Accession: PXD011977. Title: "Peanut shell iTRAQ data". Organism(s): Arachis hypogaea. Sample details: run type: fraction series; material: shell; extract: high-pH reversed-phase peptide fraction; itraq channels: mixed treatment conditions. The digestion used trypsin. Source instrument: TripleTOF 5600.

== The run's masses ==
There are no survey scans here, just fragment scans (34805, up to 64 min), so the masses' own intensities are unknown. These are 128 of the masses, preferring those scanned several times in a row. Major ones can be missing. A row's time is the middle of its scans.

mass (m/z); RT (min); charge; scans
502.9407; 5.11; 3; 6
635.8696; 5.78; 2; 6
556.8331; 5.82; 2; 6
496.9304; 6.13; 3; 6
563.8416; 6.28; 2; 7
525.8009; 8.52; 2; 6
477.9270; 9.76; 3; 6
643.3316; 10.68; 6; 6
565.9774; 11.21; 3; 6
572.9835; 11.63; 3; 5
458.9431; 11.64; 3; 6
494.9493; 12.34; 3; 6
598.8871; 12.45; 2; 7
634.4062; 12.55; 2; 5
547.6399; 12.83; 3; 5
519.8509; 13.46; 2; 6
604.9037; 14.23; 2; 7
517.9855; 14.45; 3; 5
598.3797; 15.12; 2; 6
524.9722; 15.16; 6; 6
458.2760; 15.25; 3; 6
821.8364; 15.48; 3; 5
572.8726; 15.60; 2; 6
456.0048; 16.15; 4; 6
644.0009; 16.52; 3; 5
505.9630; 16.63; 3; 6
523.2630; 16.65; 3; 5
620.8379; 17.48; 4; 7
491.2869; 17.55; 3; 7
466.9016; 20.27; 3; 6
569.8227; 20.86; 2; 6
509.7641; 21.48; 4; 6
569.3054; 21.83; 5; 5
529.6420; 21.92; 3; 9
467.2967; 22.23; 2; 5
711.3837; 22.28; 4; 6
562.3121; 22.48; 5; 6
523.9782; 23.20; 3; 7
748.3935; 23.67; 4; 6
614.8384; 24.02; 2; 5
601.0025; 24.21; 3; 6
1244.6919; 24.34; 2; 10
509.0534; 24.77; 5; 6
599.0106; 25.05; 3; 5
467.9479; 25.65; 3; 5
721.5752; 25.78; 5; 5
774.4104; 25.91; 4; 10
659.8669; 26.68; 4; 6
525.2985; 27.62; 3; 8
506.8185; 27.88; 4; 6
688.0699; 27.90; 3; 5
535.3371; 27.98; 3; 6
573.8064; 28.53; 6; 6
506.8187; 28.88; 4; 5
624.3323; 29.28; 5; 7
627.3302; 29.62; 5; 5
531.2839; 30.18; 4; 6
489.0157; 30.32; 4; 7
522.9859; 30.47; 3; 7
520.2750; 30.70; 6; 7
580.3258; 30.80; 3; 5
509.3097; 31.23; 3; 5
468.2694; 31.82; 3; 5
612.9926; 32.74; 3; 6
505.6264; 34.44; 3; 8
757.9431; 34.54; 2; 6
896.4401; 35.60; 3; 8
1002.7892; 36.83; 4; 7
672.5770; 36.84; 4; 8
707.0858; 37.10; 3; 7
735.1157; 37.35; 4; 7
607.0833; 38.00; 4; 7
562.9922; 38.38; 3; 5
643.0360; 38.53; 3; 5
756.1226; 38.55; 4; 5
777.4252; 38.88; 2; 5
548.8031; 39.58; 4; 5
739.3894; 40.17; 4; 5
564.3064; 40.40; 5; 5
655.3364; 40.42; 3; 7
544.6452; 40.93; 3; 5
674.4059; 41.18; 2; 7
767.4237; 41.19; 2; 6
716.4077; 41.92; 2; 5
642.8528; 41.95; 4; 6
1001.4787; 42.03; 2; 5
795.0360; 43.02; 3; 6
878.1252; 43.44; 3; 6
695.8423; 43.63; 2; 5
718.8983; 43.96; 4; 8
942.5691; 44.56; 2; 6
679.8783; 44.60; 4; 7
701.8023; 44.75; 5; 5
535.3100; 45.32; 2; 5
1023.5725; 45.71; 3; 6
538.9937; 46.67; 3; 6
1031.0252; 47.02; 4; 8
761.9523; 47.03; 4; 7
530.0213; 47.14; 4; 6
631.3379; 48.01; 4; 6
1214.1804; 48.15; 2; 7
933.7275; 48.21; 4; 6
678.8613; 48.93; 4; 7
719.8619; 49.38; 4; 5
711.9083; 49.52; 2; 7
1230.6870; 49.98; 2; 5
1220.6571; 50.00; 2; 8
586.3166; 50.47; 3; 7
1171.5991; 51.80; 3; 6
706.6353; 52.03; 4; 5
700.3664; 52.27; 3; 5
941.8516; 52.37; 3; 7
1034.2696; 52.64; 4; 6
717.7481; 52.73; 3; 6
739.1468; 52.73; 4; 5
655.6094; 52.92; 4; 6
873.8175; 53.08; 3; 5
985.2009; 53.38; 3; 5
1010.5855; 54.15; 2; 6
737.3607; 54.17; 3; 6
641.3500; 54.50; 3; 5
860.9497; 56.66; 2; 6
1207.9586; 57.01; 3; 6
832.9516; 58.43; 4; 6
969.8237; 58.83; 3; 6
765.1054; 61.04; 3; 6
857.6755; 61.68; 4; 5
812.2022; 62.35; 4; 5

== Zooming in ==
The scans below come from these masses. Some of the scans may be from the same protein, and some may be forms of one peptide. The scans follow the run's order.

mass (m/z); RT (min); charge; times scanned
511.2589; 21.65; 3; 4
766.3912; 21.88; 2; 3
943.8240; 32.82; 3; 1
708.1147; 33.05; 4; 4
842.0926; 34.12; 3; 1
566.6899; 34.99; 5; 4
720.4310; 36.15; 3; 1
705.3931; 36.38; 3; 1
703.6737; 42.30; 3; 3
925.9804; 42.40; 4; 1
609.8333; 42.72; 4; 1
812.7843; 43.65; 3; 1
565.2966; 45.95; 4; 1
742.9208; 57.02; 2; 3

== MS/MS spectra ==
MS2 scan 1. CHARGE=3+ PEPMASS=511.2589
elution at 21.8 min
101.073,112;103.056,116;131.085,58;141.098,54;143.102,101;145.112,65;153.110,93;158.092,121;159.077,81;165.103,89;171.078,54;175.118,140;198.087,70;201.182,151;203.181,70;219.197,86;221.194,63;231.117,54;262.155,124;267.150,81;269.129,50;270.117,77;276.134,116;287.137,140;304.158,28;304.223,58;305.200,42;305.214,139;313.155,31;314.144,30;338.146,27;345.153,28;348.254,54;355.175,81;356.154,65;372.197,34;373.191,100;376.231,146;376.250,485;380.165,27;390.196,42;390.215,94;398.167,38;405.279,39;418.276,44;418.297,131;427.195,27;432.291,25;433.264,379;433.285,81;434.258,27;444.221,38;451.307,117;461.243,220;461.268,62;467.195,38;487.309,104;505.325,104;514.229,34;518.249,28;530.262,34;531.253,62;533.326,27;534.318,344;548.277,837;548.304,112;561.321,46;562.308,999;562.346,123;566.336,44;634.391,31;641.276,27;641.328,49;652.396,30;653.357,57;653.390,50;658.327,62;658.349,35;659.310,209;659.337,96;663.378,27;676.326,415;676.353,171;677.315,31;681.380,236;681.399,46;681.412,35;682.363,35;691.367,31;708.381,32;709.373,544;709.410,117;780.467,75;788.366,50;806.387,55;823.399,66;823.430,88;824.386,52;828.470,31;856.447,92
Sequence: (itraq8)-AGEFFQSAQSR
Estimated probability: 0.99
Source protein: V-type proton ATPase subunit a (Ahy_B03g068060, A0A445A8H3)
Assigned peaks: 158.092 (y1-NH3), 159.077 (internal SA), 175.118 (y1), 262.155 (y2), 276.134 (internal FQ), 348.254 (a1), 372.197 (y3-H2O), 376.250 (b1), 390.215 (y3), 405.279 (a2), 433.264 (b2), 444.221 (y4-NH3), 461.243 (y4), 530.262 (y5-H2O), 531.253 (y5-NH3), 534.318 (a3), 548.277 (y5), 562.308 (b3), 658.327 (y6-H2O), 659.310 (y6-NH3), 676.326 (y6), 681.380 (a4), 691.367 (b4-H2O), 709.373 (b4), 806.387 (y7-NH3), 823.399 (y7), 856.447 (b5)

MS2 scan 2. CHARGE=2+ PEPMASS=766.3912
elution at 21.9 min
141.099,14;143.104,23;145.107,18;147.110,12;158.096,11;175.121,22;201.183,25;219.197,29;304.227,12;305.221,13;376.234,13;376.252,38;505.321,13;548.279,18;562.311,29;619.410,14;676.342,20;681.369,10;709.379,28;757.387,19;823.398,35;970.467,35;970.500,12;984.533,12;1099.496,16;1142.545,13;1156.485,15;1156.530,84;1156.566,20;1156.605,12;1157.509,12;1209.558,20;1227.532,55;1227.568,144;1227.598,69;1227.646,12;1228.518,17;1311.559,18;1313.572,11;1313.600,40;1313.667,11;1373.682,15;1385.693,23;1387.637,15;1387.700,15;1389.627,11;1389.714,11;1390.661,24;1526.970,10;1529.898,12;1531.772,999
The same neutral mass as scan 1, at another charge and at about the same time. Shared peaks include that scan's b1, b3, b4, y1, y5, y6 and y7.
Sequence: (itraq8)-AGEFFQSAQSR
Estimated probability: 0.99
Source protein: V-type proton ATPase subunit a (Ahy_B03g068060, A0A445A8H3)
Assigned peaks: 175.121 (y1), 376.252 (b1), 548.279 (y5), 562.311 (b3), 676.342 (y6), 709.379 (b4), 757.387 (p-H2O^2), 823.398 (y7), 970.467 (y8), 1099.496 (y9), 1156.530 (y10), 1531.772 (p)

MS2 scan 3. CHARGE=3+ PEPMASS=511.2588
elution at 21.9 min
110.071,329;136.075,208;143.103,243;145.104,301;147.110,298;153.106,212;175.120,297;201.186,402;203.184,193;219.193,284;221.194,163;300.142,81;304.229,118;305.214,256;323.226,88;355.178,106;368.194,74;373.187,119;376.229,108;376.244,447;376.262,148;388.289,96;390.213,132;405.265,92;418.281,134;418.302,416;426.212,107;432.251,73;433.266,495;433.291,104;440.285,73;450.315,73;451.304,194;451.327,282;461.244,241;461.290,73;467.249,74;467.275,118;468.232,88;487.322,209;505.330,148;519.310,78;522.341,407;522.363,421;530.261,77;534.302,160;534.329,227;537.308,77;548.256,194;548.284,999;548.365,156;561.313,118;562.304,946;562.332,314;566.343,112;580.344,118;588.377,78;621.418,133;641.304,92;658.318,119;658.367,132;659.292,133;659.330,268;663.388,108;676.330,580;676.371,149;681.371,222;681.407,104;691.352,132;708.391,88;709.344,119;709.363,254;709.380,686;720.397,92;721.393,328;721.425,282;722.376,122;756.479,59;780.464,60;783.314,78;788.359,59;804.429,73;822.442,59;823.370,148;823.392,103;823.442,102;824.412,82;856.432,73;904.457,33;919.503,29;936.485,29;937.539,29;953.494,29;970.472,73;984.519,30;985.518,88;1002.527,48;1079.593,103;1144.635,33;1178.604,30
The same precursor as scan 1 and at about the same time. Shared peaks include that scan's b3, b4, y1, y3, y4, y5, y6 and y7.
Sequence: (itraq8)-AGEFFQSAQSR
Estimated probability: 0.99
Source protein: V-type proton ATPase subunit a (Ahy_B03g068060, A0A445A8H3)
Assigned peaks: 175.120 (y1), 373.187 (y3-NH3), 376.244 (b1), 390.213 (y3), 433.266 (b2), 461.244 (y4), 530.261 (y5-H2O), 534.329 (a3), 548.284 (y5), 562.304 (b3), 658.318 (y6-H2O), 676.330 (y6), 709.380 (b4), 823.392 (y7), 970.472 (y8), 984.519 (b6)

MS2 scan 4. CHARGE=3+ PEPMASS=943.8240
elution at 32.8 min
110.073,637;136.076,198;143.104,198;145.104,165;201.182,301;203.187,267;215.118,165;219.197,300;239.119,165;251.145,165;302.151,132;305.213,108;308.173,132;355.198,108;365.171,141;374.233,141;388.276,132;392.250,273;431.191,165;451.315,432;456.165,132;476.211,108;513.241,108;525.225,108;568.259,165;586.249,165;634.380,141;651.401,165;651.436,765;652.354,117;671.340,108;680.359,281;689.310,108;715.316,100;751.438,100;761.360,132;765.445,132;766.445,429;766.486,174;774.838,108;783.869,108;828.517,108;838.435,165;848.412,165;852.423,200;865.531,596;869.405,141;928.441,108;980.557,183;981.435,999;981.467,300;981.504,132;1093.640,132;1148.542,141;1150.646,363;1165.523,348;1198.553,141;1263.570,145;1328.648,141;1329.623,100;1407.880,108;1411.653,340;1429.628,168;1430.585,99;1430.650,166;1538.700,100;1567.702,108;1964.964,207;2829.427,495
Sequence: (itraq8)-SSNSWDPSYTHIGIDVN(deam)SIK(itraq8)
Estimated probability: 0.98
Source protein: a variant or close relative of Lectin (Ahy_B09g098987, A0A444XSL0)
Assigned peaks: 110.073 (imm H), 136.076 (imm Y), 305.213 (intact tag), 308.173 (internal HIG), 392.250 (b1), 451.315 (y1), 651.436 (y3), 652.354 (a4), 680.359 (b4), 751.438 (y11^2), 783.869 (b11^2), 848.412 (b5-H2O), 865.531 (y5), 980.557 (y6), 981.467 (b6), 1093.640 (y7), 1150.646 (y8), 1165.523 (b8), 1411.653 (b10-H2O), 1429.628 (b10), 1964.964 (b15)

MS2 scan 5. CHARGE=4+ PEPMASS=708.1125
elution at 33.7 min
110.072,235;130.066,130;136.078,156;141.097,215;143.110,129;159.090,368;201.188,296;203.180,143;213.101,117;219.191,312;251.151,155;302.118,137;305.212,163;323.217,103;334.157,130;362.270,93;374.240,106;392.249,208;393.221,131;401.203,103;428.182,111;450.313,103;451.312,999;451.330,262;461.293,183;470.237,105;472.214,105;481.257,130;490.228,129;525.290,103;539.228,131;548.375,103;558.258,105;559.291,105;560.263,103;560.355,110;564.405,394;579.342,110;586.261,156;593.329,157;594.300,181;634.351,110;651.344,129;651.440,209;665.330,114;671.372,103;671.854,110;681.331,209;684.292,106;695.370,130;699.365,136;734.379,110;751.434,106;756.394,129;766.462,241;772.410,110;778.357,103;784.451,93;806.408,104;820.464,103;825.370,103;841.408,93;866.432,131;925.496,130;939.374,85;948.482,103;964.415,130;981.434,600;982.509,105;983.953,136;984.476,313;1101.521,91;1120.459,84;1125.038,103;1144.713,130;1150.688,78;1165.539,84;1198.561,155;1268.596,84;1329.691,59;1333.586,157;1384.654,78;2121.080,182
Same neutral mass as scan 4, in a different charge state. Shared peaks include that scan's b1, b8, y1, y3 and y11^2.
Sequence: (itraq8)-SSNSWDPSYTHIGIDVN(deam)SIK(itraq8)
Estimated probability: 0.90
Source protein: a variant or close relative of Lectin (Ahy_B09g098987, A0A444XSL0)
Assigned peaks: 110.072 (imm H), 136.078 (imm Y), 159.090 (imm W), 305.212 (intact tag), 392.249 (b1), 451.312 (y1), 564.405 (y2), 586.261 (internal PSYTH), 593.329 (b3), 651.440 (y3), 751.434 (y11^2), 766.462 (y4), 866.432 (b5), 964.415 (b6-NH3), 982.509 (y15^2), 1125.038 (b18-NH3^2), 1165.539 (b8)

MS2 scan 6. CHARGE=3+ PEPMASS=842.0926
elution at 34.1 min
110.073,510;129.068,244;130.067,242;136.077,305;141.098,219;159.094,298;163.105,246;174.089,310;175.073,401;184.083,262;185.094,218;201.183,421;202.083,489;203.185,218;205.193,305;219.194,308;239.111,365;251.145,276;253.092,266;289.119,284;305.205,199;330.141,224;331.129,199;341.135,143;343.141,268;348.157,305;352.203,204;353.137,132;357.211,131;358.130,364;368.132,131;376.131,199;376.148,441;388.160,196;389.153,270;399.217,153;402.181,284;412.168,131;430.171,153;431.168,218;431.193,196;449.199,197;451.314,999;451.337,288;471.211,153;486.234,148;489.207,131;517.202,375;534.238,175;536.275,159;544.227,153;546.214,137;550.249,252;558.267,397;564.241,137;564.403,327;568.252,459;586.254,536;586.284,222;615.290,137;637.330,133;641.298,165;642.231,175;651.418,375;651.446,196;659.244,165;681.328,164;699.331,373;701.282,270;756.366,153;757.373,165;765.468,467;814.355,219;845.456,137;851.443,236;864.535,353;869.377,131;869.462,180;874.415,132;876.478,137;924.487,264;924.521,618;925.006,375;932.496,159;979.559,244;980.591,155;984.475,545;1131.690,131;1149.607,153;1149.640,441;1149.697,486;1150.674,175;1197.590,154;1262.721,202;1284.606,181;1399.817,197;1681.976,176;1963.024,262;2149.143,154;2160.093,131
Against scan 5, the neutral mass is about 305.16 Da lighter. Shared peaks include that scan's y1, y2 and y3.
Sequence: SSNSWDPSYTHIGIDVNSIK(itraq8)
Estimated probability: 0.99
Source protein: a variant or close relative of Lectin (Ahy_B09g098987, A0A444XSL0)
Assigned peaks: 110.073 (imm H), 136.077 (imm Y), 159.094 (imm W), 175.073 (b2), 289.119 (b3), 348.157 (internal PSY), 358.130 (b4-H2O), 376.148 (b4), 388.160 (internal NSW), 402.181 (internal YTH), 451.314 (y1), 489.207 (internal SYTH), 564.403 (y2), 651.446 (y3), 659.244 (b6-H2O), 765.468 (y4), 864.535 (y5), 924.521 (y14^2), 979.559 (y6), 1149.697 (y8), 1399.817 (y10), 1963.024 (y15), 2149.143 (y16)

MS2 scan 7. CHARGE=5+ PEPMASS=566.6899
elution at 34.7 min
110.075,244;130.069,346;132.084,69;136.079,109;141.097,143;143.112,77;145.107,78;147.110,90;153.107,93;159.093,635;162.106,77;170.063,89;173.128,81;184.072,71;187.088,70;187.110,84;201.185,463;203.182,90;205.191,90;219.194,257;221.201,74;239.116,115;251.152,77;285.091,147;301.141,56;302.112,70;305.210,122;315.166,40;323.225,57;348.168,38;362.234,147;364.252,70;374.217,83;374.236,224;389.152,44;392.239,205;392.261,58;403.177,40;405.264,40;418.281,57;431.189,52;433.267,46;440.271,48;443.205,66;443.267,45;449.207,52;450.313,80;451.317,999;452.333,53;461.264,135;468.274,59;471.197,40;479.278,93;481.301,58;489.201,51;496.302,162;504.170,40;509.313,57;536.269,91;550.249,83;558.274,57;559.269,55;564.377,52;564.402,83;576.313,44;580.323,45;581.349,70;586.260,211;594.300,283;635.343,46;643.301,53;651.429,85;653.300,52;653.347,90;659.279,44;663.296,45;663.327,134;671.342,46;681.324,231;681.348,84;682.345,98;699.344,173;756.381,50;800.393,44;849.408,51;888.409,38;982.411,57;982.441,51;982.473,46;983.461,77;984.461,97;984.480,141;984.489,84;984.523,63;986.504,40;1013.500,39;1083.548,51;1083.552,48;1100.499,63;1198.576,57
The same neutral mass as scan 5, at another charge. A modification may sit on another residue here, which would move the fragments between the two sites. The peaks in common include scan 5's b1, y1, y2 and y3.
Sequence: (itraq8)-SSN(deam)SWDPSYTHIGIDVNSIK(itraq8)
Estimated probability: 0.90
Source protein: a variant or close relative of Lectin (Ahy_B09g098987, A0A444XSL0)
Assigned peaks: 136.079 (imm Y), 159.093 (imm W), 305.210 (intact tag), 315.166 (internal NSI), 364.252 (a1), 374.236 (y4-H2O^2), 392.239 (b1), 451.317 (y1), 461.264 (b2-H2O), 479.278 (b2), 504.170 (internal N(deam)SWD), 564.402 (y2), 586.260 (internal PSYTH), 594.300 (b3), 651.429 (y3), 663.327 (b4-H2O), 681.324 (b4), 699.344 (internal PSYTHI), 849.408 (b5-H2O), 982.441 (b6), 983.461 (b15^2)

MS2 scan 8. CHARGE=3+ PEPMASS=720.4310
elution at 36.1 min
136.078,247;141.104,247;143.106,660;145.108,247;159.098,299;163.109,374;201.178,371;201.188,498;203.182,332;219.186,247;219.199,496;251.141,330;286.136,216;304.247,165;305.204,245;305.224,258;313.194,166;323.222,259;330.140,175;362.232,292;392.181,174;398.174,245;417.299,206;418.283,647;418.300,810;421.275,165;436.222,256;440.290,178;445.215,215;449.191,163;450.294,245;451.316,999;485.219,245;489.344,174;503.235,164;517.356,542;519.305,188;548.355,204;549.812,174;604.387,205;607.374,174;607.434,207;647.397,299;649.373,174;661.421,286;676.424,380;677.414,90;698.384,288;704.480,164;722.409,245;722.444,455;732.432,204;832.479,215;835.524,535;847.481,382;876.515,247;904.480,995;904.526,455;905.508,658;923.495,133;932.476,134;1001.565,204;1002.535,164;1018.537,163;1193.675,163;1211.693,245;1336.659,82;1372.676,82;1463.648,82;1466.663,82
Sequence: (itraq8)-IVSGAN(deam)GPPLLIN(deam)GVK(itraq8)
Estimated probability: 0.98
Source protein: Pro-apoptotic serine protease NMA111 (Ahy_A03g011350, A0A445DQH7)
Assigned peaks: 418.300 (b1), 451.316 (y1), 517.356 (b2), 519.305 (y13^3), 604.387 (b3), 661.421 (b4), 722.444 (y4), 835.524 (y5), 847.481 (b6), 1001.565 (b8), 1193.675 (b10-H2O), 1211.693 (b10)

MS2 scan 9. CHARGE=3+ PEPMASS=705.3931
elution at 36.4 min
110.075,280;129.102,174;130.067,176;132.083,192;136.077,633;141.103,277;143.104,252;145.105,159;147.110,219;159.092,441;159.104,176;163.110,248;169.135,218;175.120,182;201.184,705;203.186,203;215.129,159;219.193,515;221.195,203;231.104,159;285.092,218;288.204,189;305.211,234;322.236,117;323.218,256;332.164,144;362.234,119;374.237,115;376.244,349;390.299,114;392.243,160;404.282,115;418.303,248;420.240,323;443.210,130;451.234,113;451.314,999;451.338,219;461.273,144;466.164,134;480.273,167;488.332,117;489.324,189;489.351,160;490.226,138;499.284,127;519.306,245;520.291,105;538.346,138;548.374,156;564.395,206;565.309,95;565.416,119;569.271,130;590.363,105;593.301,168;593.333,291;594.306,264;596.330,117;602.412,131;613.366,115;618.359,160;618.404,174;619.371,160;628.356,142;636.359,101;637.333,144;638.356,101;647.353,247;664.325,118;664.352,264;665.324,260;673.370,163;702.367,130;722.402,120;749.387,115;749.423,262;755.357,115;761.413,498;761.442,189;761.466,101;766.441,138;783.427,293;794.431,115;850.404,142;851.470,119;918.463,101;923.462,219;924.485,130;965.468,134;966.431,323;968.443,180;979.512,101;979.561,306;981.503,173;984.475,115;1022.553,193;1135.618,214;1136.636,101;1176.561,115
Sequence: (itraq8)-DVQFEVIPVNMSK(itraq8)
Estimated probability: 0.95
Source protein: glutathione transferase (Ahy_B06g079789, A0A444YG61)
Assigned peaks: 305.211 (intact tag), 392.243 (a1), 420.240 (b1), 451.314 (y1), 519.306 (b2), 538.346 (y2), 619.371 (a3), 647.353 (b3), 783.427 (y4), 794.431 (b4), 923.462 (b5), 979.561 (y6), 1022.553 (b6), 1135.618 (b7)

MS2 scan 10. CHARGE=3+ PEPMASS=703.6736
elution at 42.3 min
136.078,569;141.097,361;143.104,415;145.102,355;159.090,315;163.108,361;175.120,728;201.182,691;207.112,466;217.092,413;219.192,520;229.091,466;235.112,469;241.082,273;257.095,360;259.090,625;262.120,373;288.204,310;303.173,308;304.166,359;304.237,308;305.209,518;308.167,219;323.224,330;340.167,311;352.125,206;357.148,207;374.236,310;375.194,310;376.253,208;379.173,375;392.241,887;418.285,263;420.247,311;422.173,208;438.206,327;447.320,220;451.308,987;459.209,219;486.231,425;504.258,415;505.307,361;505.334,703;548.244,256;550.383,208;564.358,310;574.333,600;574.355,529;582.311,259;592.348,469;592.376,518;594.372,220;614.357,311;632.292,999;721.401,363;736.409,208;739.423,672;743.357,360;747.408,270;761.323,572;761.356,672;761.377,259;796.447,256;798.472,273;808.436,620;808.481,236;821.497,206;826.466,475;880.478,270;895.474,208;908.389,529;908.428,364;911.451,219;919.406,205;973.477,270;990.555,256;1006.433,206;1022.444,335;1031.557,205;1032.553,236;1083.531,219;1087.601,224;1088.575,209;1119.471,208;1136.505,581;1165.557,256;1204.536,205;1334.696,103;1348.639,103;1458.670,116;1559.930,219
Sequence: (itraq8)-SLSFSFNNFEQEAER
Estimated probability: 0.99
Source protein: Lectin (Ahy_B09g098987, A0A444XSL0)
Assigned peaks: 175.120 (y1), 304.166 (y2), 375.194 (y3), 392.241 (b1), 486.231 (y4-H2O), 505.334 (b2), 564.358 (a3), 574.355 (b3-H2O), 592.376 (b3), 632.292 (y5), 739.423 (b4), 761.356 (y6), 798.472 (a5), 808.436 (b5-H2O), 826.466 (b5), 908.428 (y7), 1022.444 (y8), 1087.601 (b7), 1119.471 (y9-NH3), 1136.505 (y9)

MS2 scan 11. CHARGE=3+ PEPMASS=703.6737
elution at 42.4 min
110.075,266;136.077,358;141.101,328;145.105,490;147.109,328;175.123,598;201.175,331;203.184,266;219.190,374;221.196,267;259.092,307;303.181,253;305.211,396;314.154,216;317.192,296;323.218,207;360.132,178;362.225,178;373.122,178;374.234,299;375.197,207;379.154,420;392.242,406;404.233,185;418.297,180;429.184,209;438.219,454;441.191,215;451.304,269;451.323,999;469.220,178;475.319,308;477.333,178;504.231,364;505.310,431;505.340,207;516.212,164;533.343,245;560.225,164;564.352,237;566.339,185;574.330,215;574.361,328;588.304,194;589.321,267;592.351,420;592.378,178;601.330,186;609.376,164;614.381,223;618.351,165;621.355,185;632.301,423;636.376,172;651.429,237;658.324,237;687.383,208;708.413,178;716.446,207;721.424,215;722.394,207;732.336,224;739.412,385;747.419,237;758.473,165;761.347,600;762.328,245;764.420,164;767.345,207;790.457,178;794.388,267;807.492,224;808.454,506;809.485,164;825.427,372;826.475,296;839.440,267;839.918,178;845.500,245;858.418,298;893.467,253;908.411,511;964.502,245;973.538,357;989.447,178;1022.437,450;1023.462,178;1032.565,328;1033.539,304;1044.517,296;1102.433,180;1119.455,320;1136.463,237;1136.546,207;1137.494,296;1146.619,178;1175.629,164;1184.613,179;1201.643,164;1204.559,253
The same precursor as scan 10 and at about the same time. The peaks in common include scan 10's b1, b5, y3, y5, y6, y7 and y8.
Sequence: (itraq8)-SLSFSFNNFEQEAER
Estimated probability: 0.99
Source protein: Lectin (Ahy_B09g098987, A0A444XSL0)
Assigned peaks: 305.211 (intact tag), 375.197 (y3), 392.242 (b1), 477.333 (a2), 574.361 (b3-H2O), 592.351 (b3), 632.301 (y5), 721.424 (b4-H2O), 761.347 (y6), 808.454 (b5-H2O), 826.475 (b5), 908.411 (y7), 973.538 (b6), 1022.437 (y8), 1119.455 (y9-NH3)

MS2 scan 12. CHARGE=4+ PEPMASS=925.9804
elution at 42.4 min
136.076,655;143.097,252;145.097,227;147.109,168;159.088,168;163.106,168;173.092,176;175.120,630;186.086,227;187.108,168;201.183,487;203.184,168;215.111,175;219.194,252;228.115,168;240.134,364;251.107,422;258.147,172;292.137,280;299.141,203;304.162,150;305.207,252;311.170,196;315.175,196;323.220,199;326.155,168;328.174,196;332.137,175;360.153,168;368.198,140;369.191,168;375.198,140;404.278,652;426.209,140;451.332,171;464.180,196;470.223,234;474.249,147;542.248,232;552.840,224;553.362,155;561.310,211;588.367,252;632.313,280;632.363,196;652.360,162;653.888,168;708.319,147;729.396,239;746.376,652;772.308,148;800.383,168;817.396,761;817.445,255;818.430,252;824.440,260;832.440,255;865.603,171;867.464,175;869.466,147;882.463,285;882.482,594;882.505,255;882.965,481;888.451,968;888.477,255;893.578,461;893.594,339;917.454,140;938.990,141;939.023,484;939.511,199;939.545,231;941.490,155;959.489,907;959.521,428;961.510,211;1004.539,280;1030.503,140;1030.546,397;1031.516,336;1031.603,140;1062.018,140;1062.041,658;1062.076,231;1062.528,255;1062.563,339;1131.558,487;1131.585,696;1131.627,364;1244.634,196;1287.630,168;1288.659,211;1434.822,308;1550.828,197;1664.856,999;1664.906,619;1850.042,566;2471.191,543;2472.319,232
Sequence: (itraq8)-VGK(itraq8)PNAMQDDVLMDYQGVTAAAANASVAER
Estimated probability: 0.99
Source protein: Pro-apoptotic serine protease NMA111 (Ahy_A03g011350, A0A445DQH7)
Assigned peaks: 136.076 (imm Y), 175.120 (y1), 304.162 (y2), 375.198 (y3), 404.278 (b1), 588.367 (b6^2), 653.888 (b7^2), 746.376 (y7), 800.383 (y8-NH3), 824.440 (b10-NH3^2), 865.603 (a3), 882.482 (b11^2), 888.451 (y9), 893.594 (b3), 939.023 (b12^2), 941.490 (y10-H2O), 959.489 (y10), 1004.539 (b13^2), 1030.546 (y11), 1062.041 (b14^2), 1131.585 (y12), 1434.822 (b8), 1664.906 (b10)

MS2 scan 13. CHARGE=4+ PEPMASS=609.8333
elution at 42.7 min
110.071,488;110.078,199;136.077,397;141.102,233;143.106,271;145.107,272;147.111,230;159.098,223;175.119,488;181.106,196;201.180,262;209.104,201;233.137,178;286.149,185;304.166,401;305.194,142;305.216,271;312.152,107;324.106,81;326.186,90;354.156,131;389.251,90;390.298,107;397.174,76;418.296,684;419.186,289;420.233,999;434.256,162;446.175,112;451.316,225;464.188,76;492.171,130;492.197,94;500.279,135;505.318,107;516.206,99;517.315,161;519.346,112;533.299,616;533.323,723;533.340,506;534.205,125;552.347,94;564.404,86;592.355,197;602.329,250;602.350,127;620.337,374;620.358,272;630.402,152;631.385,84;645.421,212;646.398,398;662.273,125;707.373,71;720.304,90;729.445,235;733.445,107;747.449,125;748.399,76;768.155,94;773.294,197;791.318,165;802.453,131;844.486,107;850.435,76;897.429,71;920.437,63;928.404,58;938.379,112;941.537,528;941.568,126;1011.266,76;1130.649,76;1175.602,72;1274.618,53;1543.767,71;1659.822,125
Sequence: (itraq8)-N(deam)LILQGDAHIDPN(deam)VLQLTR
Estimated probability: 0.98
Source protein: Lectin (Ahy_B09g098987, A0A444XSL0)
Assigned peaks: 110.071 (imm H), 175.119 (y1), 389.251 (y3), 420.233 (b1), 500.279 (y4-NH3), 517.315 (y4), 533.323 (b2), 630.402 (y5), 646.398 (b3), 748.399 (b11^2), 844.486 (y7), 941.537 (y8), 1130.649 (b8), 1659.822 (y15-H2O)

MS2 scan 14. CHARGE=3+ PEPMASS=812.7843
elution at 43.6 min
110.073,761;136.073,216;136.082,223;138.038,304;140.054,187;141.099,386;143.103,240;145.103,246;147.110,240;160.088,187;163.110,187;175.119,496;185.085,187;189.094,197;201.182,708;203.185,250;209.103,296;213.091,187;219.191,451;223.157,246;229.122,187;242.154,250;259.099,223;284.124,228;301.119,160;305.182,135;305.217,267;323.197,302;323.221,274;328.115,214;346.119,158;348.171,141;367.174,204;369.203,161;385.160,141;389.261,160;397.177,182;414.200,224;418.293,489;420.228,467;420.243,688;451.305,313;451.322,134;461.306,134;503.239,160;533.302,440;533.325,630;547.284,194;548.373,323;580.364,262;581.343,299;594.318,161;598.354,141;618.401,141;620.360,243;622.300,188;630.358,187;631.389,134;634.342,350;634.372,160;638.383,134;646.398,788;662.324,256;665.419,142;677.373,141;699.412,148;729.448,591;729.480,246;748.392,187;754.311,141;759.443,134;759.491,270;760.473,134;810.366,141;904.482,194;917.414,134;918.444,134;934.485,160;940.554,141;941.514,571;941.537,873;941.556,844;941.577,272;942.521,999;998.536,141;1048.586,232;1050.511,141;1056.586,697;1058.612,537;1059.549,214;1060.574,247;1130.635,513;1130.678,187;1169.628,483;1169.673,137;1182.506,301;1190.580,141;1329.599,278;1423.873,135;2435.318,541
The same neutral mass as scan 13, in a different charge state. A modification may sit on another residue here, which would move the fragments between the two sites. Recurring here: scan 13's b1, b2, b3, b8, b11^2, y1 and y8.
Sequence: (itraq8)-N(deam)LILQGDAHIDPNVLQ(deam)LTR
Estimated probability: 0.75
Other possibilities: (itraq8)-N(deam)LILQGDAHIDPN(deam)VLQLTR (0.25)
Source protein: Lectin (Ahy_B09g098987, A0A444XSL0)
Assigned peaks for the first candidate: 110.073 (imm H), 175.119 (y1), 414.200 (internal LQGD), 420.243 (b1), 533.325 (b2), 618.401 (a3), 631.389 (y5), 634.342 (b9^2), 646.398 (b3), 748.392 (b11^2), 759.491 (b4), 941.537 (y8), 1056.586 (y9), 1130.635 (b8), 1169.673 (y10)

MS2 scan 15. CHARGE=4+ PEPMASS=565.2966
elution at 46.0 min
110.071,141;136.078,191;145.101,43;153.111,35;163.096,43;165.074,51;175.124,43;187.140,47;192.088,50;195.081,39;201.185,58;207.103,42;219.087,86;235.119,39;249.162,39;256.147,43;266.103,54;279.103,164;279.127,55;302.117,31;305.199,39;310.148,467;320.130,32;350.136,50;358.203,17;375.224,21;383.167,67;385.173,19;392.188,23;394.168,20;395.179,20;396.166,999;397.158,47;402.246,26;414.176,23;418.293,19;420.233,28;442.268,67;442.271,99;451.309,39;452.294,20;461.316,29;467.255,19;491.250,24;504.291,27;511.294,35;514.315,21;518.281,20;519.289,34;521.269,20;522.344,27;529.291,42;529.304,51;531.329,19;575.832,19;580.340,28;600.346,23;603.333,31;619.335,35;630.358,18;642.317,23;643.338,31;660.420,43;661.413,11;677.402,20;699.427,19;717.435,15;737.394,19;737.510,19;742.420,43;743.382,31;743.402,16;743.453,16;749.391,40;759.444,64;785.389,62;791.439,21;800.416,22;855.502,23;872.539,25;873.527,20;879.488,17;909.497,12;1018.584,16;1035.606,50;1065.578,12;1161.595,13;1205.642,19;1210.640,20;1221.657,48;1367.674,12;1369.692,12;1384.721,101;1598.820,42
Sequence: (itraq8)-HSMTLYADYIVESLRR
Estimated probability: 0.99
Source protein: inorganic diphosphatase (Ahy_B06g082007, A0A444YMT7)
Assigned peaks: 110.071 (imm H), 136.078 (imm Y), 256.147 (b2-H2O^2), 302.117 (internal SMT-H2O), 320.130 (internal SMT), 350.136 (internal YAD), 442.271 (b1), 491.250 (internal DYIV), 511.294 (b2-H2O), 514.315 (y4-NH3), 529.304 (b2), 531.329 (y4), 742.420 (y6-NH3), 743.382 (b4-H2O), 759.444 (y6), 855.502 (y7-NH3), 872.539 (y7), 1221.657 (y10), 1384.721 (y11), 1598.820 (b11)

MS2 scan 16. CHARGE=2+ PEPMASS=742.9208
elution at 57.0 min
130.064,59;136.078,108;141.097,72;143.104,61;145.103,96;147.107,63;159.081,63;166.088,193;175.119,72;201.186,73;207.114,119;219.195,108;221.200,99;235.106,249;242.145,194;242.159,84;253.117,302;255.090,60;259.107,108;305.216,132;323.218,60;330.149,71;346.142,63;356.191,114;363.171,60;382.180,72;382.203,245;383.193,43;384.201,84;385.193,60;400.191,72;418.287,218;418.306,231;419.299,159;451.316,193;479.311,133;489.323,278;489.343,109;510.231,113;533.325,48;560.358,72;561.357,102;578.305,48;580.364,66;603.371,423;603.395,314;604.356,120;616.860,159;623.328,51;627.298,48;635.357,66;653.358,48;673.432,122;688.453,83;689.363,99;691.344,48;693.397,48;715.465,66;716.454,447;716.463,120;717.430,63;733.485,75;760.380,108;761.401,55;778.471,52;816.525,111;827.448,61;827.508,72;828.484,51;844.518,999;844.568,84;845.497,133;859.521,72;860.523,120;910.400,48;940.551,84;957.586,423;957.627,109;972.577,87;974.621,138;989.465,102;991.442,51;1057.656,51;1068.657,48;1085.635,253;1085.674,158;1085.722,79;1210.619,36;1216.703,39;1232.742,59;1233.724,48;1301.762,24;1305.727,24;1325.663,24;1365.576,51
Sequence: (itraq8)-LANLQIQFSF
Estimated probability: 0.99
Source protein: a variant or close relative of Lectin (Ahy_B09g098987, A0A444XSL0)
Assigned peaks: 166.088 (y1), 235.106 (y2-H2O), 253.117 (y2), 305.216 (intact tag), 363.171 (internal QFS), 382.180 (y3-H2O), 400.191 (y3), 418.306 (b1), 489.343 (b2), 510.231 (y4-H2O), 603.371 (b3), 623.328 (y5-H2O), 716.463 (b4), 816.525 (a5), 827.508 (b5-NH3), 844.518 (b5), 957.586 (b6), 1068.657 (b7-NH3), 1085.674 (b7), 1232.742 (b8), 1301.762 (b9-H2O)

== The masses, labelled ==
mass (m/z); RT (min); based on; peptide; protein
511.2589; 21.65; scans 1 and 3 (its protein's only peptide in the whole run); (itraq8)-AGEFFQSAQSR; V-type proton ATPase subunit a (A0A445A8H3) (rests on one peptide)
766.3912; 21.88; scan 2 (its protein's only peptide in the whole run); (itraq8)-AGEFFQSAQSR; V-type proton ATPase subunit a (A0A445A8H3) (rests on one peptide)
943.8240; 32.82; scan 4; (itraq8)-SSNSWDPSYTHIGIDVN(deam)SIK(itraq8); a variant or close relative of Lectin (A0A444XSL0)
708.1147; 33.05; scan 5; (itraq8)-SSNSWDPSYTHIGIDVN(deam)SIK(itraq8); a variant or close relative of Lectin (A0A444XSL0)
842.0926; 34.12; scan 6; SSNSWDPSYTHIGIDVNSIK(itraq8); a variant or close relative of Lectin (A0A444XSL0)
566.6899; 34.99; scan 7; (itraq8)-SSN(deam)SWDPSYTHIGIDVNSIK(itraq8); a variant or close relative of Lectin (A0A444XSL0)
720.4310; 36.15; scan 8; (itraq8)-IVSGAN(deam)GPPLLIN(deam)GVK(itraq8); Pro-apoptotic serine protease NMA111 (A0A445DQH7)
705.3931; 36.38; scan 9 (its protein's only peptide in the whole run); (itraq8)-DVQFEVIPVNMSK(itraq8); glutathione transferase (A0A444YG61) (rests on one peptide)
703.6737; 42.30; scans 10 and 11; (itraq8)-SLSFSFNNFEQEAER; Lectin (A0A444XSL0)
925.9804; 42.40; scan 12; (itraq8)-VGK(itraq8)PNAMQDDVLMDYQGVTAAAANASVAER; Pro-apoptotic serine protease NMA111 (A0A445DQH7)
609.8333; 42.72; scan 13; (itraq8)-N(deam)LILQGDAHIDPN(deam)VLQLTR; Lectin (A0A444XSL0)
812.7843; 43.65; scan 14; (itraq8)-N(deam)LILQGDAHIDPNVLQ(deam)LTR (site uncertain); Lectin (A0A444XSL0)
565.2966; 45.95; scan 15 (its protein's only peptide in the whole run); (itraq8)-HSMTLYADYIVESLRR; inorganic diphosphatase (A0A444YMT7) (rests on one peptide)
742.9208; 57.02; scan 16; (itraq8)-LANLQIQFSF; a variant or close relative of Lectin (A0A444XSL0)

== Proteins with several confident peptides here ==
- Scans 4, 5, 6, 7, 10, 11, 13, 14 and 16: 4 peptides of Lectin (Ahy_B09g098987, A0A444XSL0) or of its close relatives.
- Scans 8 and 12: 2 peptides of Pro-apoptotic serine protease NMA111 (Ahy_A03g011350, A0A445DQH7). These scans cover residues 598-627 and 846-861 of its 1113 residues.